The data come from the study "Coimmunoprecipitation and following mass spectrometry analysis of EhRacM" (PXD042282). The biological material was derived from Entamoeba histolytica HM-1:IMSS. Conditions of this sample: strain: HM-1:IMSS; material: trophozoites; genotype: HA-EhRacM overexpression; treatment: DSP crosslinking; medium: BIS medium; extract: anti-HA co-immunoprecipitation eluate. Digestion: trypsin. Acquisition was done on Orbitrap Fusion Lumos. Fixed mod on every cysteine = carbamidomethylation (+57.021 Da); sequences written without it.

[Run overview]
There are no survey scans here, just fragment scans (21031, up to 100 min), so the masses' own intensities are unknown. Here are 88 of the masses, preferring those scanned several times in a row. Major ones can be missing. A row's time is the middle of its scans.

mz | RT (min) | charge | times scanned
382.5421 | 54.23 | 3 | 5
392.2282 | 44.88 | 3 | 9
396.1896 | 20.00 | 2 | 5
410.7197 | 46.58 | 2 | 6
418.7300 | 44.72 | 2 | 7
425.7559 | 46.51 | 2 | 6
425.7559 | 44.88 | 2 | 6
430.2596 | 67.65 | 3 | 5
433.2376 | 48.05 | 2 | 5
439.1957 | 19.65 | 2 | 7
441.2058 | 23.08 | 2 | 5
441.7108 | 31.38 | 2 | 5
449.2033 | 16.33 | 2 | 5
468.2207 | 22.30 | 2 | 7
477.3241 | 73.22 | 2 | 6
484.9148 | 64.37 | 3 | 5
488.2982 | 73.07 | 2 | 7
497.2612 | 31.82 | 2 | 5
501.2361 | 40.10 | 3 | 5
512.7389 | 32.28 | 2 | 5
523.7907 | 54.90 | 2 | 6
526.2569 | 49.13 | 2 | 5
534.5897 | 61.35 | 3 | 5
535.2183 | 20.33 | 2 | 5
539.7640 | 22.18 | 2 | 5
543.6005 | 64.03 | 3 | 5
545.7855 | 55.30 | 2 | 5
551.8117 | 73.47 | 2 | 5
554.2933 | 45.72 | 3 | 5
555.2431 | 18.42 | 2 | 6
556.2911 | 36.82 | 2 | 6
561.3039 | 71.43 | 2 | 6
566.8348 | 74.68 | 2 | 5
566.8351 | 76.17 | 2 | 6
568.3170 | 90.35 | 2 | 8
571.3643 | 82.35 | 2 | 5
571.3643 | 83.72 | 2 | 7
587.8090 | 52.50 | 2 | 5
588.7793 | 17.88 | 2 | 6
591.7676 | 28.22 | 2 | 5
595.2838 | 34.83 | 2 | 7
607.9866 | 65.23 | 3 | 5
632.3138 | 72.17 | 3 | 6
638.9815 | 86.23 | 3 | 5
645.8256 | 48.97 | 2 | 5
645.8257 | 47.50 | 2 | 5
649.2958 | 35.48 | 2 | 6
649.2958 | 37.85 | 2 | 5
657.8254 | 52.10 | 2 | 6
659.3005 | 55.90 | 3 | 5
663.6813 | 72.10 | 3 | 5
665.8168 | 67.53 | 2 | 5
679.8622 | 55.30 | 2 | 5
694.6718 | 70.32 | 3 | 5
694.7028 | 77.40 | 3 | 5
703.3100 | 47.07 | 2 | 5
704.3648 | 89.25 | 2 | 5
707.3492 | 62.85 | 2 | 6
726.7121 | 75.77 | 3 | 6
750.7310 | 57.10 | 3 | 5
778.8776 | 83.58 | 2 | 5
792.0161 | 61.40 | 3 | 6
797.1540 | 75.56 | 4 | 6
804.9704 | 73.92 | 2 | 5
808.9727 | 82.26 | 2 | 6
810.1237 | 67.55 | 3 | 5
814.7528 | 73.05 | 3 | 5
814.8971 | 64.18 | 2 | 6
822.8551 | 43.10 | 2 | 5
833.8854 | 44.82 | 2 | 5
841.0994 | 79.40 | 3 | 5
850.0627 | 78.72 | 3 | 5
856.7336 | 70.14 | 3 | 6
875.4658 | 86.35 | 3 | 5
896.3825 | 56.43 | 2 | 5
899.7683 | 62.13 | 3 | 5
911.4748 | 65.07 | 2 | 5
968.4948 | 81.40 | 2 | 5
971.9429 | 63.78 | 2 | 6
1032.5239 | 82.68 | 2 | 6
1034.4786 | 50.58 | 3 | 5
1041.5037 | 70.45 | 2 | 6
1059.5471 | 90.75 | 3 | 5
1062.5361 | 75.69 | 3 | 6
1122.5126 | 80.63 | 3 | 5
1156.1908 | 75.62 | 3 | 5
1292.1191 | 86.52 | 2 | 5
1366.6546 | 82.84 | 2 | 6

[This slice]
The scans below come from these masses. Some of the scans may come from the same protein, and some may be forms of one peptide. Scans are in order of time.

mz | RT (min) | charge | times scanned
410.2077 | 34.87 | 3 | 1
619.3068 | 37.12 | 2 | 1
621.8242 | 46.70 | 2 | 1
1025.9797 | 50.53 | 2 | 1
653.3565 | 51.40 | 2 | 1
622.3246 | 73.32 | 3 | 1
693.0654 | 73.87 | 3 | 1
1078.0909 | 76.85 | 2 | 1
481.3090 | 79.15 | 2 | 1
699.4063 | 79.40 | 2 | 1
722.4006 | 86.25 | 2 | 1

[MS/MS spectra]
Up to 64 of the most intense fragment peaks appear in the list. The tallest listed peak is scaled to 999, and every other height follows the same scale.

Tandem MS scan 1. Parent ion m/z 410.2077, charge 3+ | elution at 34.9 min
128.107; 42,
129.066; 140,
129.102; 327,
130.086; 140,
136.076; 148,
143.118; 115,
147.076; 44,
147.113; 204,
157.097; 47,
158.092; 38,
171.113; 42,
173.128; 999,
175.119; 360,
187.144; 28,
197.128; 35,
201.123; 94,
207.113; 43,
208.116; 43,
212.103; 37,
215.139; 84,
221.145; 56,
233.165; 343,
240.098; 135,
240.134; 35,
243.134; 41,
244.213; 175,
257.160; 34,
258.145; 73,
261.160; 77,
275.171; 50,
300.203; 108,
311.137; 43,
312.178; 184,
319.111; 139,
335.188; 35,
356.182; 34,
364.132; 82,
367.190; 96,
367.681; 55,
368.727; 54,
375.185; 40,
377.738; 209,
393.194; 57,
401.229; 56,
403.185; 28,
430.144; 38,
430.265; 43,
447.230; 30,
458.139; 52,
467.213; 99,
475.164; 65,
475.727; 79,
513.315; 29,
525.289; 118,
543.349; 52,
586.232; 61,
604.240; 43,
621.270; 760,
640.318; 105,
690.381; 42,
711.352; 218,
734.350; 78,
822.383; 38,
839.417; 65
Candidate sequences:
#1 FLEQADNVHR	confident
Peak identities: 175.12 y1 | 233.17 a2 | 711.35 y6 | 312.18 y2 | 525.29 y4 | 640.32 y5 | 475.73 y8-H2O²⁺ | 261.16 b2 | 839.42 y7 | 822.38 y7-NH3 | 158.09 y1-NH3 | 356.18 y6²⁺

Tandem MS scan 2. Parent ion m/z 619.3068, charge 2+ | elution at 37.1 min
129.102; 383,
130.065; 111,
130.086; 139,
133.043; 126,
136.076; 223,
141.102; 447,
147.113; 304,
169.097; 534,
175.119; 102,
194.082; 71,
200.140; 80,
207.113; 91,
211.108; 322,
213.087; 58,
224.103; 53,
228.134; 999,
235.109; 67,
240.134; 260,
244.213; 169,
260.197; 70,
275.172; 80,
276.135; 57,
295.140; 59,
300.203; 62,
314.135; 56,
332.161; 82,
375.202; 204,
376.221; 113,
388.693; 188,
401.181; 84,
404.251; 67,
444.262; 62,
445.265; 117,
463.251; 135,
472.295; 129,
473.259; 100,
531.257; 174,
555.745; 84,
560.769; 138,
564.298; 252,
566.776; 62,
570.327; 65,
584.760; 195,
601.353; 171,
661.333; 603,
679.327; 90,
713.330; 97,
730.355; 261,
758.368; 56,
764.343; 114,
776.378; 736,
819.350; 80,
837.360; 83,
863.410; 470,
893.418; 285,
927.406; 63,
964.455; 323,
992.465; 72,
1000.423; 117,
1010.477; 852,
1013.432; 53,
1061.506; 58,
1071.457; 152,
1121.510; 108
Candidate sequences:
#1 VQFSPDTSTGAK	confident
Peak identities: 228.13 b2 | 1010.48 y10 | 776.38 y8 | 863.41 y9 | 129.10 y1-H2O | 211.11 b2-NH3 | 147.11 y1 | 564.30 y6 | 375.20 b3 | 388.69 y8²⁺ | 130.09 y1-NH3 | 560.77 y11-H2O²⁺ | 463.25 y5 | 376.22 y4 | 1121.51 y11-NH3 | 207.11 FS-CO internal | 679.33 y7 | 332.16 FSP internal | 275.17 y3 | 200.14 a2 | 992.47 y10-H2O | 235.11 FS internal | 213.09 PD internal | 276.14 QF internal | 314.14 PDT internal | 758.37 y8-H2O

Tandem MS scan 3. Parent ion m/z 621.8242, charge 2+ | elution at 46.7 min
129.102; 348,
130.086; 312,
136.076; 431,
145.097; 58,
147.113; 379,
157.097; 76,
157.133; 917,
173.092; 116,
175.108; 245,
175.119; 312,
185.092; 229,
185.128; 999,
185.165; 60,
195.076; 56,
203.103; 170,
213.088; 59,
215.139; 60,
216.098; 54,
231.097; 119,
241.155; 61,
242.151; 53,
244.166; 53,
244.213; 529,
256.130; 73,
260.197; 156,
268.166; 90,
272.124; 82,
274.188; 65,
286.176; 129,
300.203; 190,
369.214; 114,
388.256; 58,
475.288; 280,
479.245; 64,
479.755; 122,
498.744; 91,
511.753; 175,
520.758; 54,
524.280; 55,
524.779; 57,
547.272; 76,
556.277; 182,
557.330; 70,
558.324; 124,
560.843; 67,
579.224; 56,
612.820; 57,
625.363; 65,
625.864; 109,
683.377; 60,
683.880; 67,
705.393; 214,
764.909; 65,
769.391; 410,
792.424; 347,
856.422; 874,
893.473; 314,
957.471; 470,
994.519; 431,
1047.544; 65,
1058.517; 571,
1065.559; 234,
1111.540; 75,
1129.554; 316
Candidate sequences:
#1 IATTSFM(ox)SQIK	confident
Peak identities: 185.13 b2 | 157.13 a2 | 856.42 y7 | 1058.52 y9 | 957.47 y8 | 994.52 y9-CH4SO | 769.39 y6 | 147.11 y1 | 129.10 y1-H2O | 792.42 y7-CH4SO | 1129.55 y10 | 893.47 y8-CH4SO | 130.09 y1-NH3 | 475.29 y4 | 175.11 TT-CO internal | 1065.56 y10-CH4SO | 185.09 TT-H2O internal | 705.39 y6-CH4SO | 556.28 y10-H2O²⁺ | 203.10 TT internal | 260.20 y2 | 286.18 b3 | 558.32 y5-CH4SO | 173.09 AT internal | 369.21 b4-H2O | 268.17 b3-H2O | 1111.54 y10-H2O | 388.26 y3 | 145.10 AT-CO internal | 612.82 parent-H2O²⁺ | 216.10 SQ internal | 520.76 y9-H2O²⁺ | 242.15 QI internal

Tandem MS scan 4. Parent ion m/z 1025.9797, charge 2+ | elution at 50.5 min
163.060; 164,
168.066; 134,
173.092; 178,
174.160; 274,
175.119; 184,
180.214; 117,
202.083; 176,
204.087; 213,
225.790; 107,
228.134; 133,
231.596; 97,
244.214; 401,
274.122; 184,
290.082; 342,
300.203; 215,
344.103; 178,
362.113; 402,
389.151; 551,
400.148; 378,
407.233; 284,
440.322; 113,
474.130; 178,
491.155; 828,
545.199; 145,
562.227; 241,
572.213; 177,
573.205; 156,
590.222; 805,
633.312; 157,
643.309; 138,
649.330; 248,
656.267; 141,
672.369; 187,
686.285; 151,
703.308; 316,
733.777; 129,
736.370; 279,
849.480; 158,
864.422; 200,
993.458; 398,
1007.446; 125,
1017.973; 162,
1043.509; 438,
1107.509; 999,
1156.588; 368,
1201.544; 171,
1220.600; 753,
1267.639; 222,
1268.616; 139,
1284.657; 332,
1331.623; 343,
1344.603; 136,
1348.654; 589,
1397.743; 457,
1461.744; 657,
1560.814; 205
Candidate sequences:
#1 NSCEVIQLNEQSNQM(ox)IK	confident
Peak identities: 1107.51 y9 | 491.16 b4 | 590.22 b5 | 1220.60 y10 | 1461.74 y12 | 1348.65 y11 | 389.15 CEV internal | 1397.74 y12-CH4SO | 1043.51 y9-CH4SO | 362.11 b3 | 993.46 y8 | 1156.59 y10-CH4SO | 1331.62 y11-NH3 | 290.08 CE internal | 1284.66 y11-CH4SO | 703.31 b6 | 407.23 y3 | 736.37 y6 | 649.33 y5 | 562.23 a5 | 1560.81 y13 | 864.42 y7 | 672.37 y6-CH4SO | 344.10 b3-H2O | 474.13 b4-NH3 | 572.21 b5-H2O | 202.08 b2 | 573.21 b5-NH3 | 686.29 b6-NH3 | 228.13 LN internal

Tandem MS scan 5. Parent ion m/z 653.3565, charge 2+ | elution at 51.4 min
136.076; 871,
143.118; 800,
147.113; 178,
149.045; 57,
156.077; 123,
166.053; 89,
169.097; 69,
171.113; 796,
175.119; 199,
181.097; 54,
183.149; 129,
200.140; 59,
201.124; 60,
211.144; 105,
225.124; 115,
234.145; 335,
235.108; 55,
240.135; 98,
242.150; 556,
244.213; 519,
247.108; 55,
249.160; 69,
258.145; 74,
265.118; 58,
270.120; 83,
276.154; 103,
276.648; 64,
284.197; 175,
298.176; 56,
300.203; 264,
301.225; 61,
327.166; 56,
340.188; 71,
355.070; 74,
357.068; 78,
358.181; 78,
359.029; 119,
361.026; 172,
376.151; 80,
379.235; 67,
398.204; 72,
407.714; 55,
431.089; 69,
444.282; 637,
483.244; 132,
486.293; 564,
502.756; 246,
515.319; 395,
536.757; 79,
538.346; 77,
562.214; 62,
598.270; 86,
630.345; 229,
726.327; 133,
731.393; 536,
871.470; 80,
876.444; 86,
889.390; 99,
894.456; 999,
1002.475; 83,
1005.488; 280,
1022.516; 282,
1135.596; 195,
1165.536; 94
Candidate sequences:
#1 AVLQYTDAPISK	confident
Peak identities: 894.46 y8 | 136.08 imm Y | 143.12 a2 | 171.11 b2 | 444.28 y4 | 242.15 LQ internal | 731.39 y7 | 515.32 y5 | 234.15 y2 | 1022.52 y9 | 1005.49 y9-NH3 | 502.76 y9-H2O²⁺ | 630.35 y6 | 1135.60 y10 | 147.11 y1 | 284.20 b3 | 183.15 PI-CO internal | 211.14 PI internal | 876.44 y8-H2O | 169.10 AP internal | 201.12 IS internal | 265.12 YT internal | 298.18 PIS internal | 247.11 YT-H2O internal

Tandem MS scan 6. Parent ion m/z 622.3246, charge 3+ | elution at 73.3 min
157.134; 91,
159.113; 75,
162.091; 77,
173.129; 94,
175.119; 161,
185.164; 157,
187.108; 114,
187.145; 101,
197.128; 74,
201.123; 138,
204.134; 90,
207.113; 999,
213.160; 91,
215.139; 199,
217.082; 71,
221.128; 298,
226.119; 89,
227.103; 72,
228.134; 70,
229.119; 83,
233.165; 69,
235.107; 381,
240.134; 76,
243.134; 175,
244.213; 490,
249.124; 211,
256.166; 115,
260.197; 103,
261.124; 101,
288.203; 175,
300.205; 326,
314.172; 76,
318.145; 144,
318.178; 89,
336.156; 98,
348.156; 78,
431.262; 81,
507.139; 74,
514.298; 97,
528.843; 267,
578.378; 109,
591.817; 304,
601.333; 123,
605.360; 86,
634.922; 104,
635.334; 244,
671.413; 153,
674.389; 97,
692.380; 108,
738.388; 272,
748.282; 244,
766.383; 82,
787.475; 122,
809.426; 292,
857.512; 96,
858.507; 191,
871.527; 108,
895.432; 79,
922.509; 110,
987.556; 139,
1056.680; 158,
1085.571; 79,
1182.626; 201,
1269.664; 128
Candidate sequences:
#1 SFTFISPYLAHSPELR	confident
Peak identities: 207.11 a2 | 235.11 b2 | 591.82 y10²⁺ | 809.43 y7 | 738.39 y6 | 635.33 y11²⁺ | 1182.63 y10 | 288.20 y2 | 175.12 y1 | 318.15 b3-H2O | 1269.66 y11 | 601.33 y5 | 922.51 y8 | 336.16 b3 | 514.30 y4 | 1085.57 y9 | 348.16 SPY internal

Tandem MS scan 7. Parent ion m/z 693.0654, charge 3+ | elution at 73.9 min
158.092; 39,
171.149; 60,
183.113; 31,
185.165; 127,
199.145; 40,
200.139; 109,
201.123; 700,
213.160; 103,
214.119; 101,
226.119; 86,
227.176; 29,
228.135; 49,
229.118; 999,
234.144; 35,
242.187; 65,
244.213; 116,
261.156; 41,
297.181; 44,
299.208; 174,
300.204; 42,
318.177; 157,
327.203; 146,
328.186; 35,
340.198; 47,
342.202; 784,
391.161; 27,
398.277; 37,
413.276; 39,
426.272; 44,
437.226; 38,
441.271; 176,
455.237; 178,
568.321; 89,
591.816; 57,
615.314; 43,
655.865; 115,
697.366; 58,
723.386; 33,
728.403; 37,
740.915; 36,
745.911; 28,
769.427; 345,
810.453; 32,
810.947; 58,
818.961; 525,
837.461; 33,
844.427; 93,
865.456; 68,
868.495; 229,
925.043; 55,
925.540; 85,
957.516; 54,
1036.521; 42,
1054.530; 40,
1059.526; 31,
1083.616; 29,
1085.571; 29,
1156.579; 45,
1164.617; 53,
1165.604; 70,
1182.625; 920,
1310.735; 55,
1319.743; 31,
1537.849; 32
Candidate sequences:
#1 DLLVVGGLKPQLFEIHGNK	confident
Peak identities: 229.12 b2 | 1182.63 y10 | 342.20 b3 | 201.12 a2 | 818.96 y15²⁺ | 769.43 y14²⁺ | 868.50 y16²⁺ | 455.24 y4 | 441.27 b4 | 299.21 GLK internal | 318.18 y3 | 327.20 VGGL internal | 185.17 LV-CO internal | 655.87 y11²⁺ | 213.16 LV internal | 214.12 VGG internal | 844.43 y7 | 568.32 y5 | 226.12 PQ internal | 925.54 y17²⁺ M+1 | 1165.60 y10-NH3 | 242.19 LK internal | 171.15 VV-CO internal | 697.37 y6 | 591.82 y10²⁺ | 925.04 y17²⁺ | 957.52 y8 | 1164.62 y10-H2O | 228.14 GGL internal | 615.31 PQLFE internal | 261.16 y2 | 199.15 VV internal | 413.28 a4 | 437.23 y4-H2O | 728.40 PQLFEI internal | 740.92 y13²⁺ | 810.45 y15-NH3²⁺ | 1537.85 y14 | 1085.57 y9 | 227.18 LL internal

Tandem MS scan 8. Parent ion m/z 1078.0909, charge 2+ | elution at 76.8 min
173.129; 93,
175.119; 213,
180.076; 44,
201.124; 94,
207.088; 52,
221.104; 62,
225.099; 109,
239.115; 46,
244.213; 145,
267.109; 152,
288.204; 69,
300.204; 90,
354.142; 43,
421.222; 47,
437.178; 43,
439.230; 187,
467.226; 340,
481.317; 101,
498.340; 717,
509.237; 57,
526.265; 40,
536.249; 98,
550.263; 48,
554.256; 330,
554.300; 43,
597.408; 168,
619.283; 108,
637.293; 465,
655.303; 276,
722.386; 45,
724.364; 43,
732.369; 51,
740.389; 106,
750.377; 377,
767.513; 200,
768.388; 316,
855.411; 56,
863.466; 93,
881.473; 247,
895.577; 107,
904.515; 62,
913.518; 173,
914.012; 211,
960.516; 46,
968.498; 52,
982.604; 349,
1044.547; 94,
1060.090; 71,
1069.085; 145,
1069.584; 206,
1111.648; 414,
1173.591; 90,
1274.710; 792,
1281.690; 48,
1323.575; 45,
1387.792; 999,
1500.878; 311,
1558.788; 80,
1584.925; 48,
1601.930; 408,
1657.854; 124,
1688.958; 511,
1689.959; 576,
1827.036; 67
Candidate sequences:
#1 SLEHSTILYESQGLVPLLR	confident
Peak identities: 1387.79 y12 | 1274.71 y11 | 498.34 y4 | 1689.96 y15 M+1 | 1688.96 y15 | 637.29 b6-H2O | 1111.65 y10 | 1601.93 y14 | 750.38 b7-H2O | 982.60 y9 | 467.23 b4 | 554.26 b5 | 768.39 b7 | 1500.88 y13 | 655.30 b6 | 881.47 b8 | 175.12 y1 | 914.01 y16²⁺ M+1 | 1069.58 parent-NH3²⁺ | 767.51 y7 | 439.23 a4 | 913.52 y16²⁺ | 597.41 y5 | 267.11 EH internal | 1069.09 parent-H2O²⁺ | 1657.85 b15 | 225.10 HS internal | 895.58 y8 | 740.39 a7 | 481.32 y4-NH3 | 536.25 b5-H2O | 201.12 b2 | 863.47 b8-H2O | 173.13 a2 | 1558.79 b14 | 288.20 y2 | 904.52 y16-H2O²⁺ | 207.09 HS-H2O internal | 239.12 EH-CO internal | 354.14 EHS internal | 526.27 a5

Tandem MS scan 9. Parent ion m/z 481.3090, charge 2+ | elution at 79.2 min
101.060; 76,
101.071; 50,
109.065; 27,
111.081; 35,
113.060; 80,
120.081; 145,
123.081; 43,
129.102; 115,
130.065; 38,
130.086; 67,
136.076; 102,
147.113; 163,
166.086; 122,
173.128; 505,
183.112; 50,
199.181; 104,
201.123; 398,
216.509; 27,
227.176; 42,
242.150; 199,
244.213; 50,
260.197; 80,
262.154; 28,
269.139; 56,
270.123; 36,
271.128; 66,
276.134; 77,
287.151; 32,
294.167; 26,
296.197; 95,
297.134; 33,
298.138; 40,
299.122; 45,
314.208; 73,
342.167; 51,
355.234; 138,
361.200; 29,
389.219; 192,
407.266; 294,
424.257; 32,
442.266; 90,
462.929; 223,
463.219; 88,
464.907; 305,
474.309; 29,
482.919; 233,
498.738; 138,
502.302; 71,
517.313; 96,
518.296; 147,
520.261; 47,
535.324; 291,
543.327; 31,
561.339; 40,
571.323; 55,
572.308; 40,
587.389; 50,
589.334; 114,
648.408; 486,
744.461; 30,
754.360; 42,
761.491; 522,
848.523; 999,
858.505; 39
Candidate sequences:
#1 ISIIQFLK	confident
Peak identities: 848.52 y7 | 761.49 y6 | 173.13 a2 | 648.41 y5 | 201.12 b2 | 407.27 y3 | 535.32 y4 | 242.15 IQ internal | 389.22 IQF internal | 147.11 y1 | 518.30 y4-NH3 | 120.08 imm F | 355.23 IIQ internal | 129.10 y1-H2O | 199.18 II-CO internal | 517.31 y4-H2O | 296.20 b3-H2O | 442.27 SIIQ internal | 260.20 y2 | 276.13 QF internal | 314.21 b3 | 502.30 IIQF internal | 130.09 y1-NH3 | 183.11 b2-H2O | 101.07 imm Q | 227.18 II internal | 744.46 y6-NH3

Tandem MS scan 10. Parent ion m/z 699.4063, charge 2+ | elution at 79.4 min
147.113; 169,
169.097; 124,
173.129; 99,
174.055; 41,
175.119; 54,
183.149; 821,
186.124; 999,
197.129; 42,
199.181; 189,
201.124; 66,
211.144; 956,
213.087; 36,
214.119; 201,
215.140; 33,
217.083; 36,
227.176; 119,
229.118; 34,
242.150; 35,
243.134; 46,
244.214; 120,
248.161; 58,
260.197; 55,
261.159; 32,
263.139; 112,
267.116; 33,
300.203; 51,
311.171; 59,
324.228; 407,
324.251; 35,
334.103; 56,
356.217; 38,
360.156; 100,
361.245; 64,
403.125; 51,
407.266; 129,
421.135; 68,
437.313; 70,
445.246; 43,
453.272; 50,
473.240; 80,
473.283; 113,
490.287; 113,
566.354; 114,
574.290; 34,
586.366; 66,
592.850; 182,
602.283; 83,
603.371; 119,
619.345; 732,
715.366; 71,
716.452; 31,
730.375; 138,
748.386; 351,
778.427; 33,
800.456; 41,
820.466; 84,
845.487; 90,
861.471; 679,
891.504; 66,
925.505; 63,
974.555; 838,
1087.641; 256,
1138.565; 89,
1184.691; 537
Candidate sequences:
#1 NVPLIIEPDFIK	confident
Peak identities: 186.12 a2 | 211.14 PL internal | 974.56 y8 | 183.15 PL-CO internal | 619.35 y5 | 861.47 y7 | 1184.69 y10 | 324.23 PLI internal | 748.39 y6 | 1087.64 y9 | 214.12 b2 | 199.18 LI-CO internal | 592.85 y10²⁺ | 147.11 y1 | 730.38 y6-H2O | 407.27 y3 | 227.18 LI internal | 566.35 PLIIE internal | 360.16 PDF internal | 473.24 PDFI internal | 437.31 PLII internal | 311.17 b3 | 260.20 y2 | 453.27 IIEP internal | 243.13 IE internal | 197.13 VP internal | 356.22 IIE internal | 213.09 PD internal | 215.14 IE-CO internal | 261.16 FI internal

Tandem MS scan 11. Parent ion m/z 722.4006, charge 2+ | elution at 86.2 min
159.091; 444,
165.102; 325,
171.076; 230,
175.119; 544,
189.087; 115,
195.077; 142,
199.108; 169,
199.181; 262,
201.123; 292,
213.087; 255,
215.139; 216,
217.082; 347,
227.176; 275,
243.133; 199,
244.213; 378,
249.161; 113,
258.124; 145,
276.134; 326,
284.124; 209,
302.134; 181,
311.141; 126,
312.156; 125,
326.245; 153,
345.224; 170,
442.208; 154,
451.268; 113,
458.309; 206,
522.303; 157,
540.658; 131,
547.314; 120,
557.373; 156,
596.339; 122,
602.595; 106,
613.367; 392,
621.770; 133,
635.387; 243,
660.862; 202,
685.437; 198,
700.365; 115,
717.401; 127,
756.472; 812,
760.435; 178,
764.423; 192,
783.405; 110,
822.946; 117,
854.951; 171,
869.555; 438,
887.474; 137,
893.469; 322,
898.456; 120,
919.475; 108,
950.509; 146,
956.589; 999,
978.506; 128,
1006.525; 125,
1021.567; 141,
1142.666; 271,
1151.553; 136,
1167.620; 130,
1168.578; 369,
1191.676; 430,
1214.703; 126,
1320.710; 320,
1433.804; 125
Candidate sequences:
#1 ETAWSIAQVLGIR	confident
Peak identities: 956.59 y9 | 756.47 y7 | 175.12 y1 | 159.09 imm W | 869.56 y8 | 1142.67 y10 | 213.09 b2-H2O | 284.12 b3-H2O | 458.31 y4 | 685.44 y6 | 302.13 b3 | 345.22 y3 | 557.37 y5

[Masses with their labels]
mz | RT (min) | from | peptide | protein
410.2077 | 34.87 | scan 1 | FLEQADNVHR | Uncharacterized protein (C4M837)
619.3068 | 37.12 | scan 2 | VQFSPDTSTGAK | WD repeat protein (C4LZR0)
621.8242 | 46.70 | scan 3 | IATTSFM(ox)SQIK | WD repeat protein (C4LZR0)
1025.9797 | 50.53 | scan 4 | NSCEVIQLNEQSNQM(ox)IK | WD repeat protein (C4LZR0)
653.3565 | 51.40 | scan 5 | AVLQYTDAPISK | Uncharacterized protein (C4M837)
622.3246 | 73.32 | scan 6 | SFTFISPYLAHSPELR | Uncharacterized protein (C4M837)
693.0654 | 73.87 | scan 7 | DLLVVGGLKPQLFEIHGNK | WD repeat protein (C4LZR0)
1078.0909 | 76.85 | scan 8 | SLEHSTILYESQGLVPLLR | WD repeat protein (C4LZR0)
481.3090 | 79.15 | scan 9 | ISIIQFLK | Uncharacterized protein (C4M837)
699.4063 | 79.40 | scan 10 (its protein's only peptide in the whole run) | NVPLIIEPDFIK | Uncharacterized protein (C4LWX1) (rests on one peptide)
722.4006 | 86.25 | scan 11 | ETAWSIAQVLGIR | Uncharacterized protein (C4M837)

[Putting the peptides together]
- Scans 1, 5, 6, 9 and 11: 5 peptides of Uncharacterized protein (EHI_108730, C4M837). These scans cover residues 98-105, 259-270, 395-410, 453-462 and 622-634 of its 671 residues.
- Scans 2, 3, 4, 7 and 8: 5 peptides of WD repeat protein (EHI_038880, C4LZR0). These scans cover residues 30-57, 70-100 and 188-206 of its 322 residues.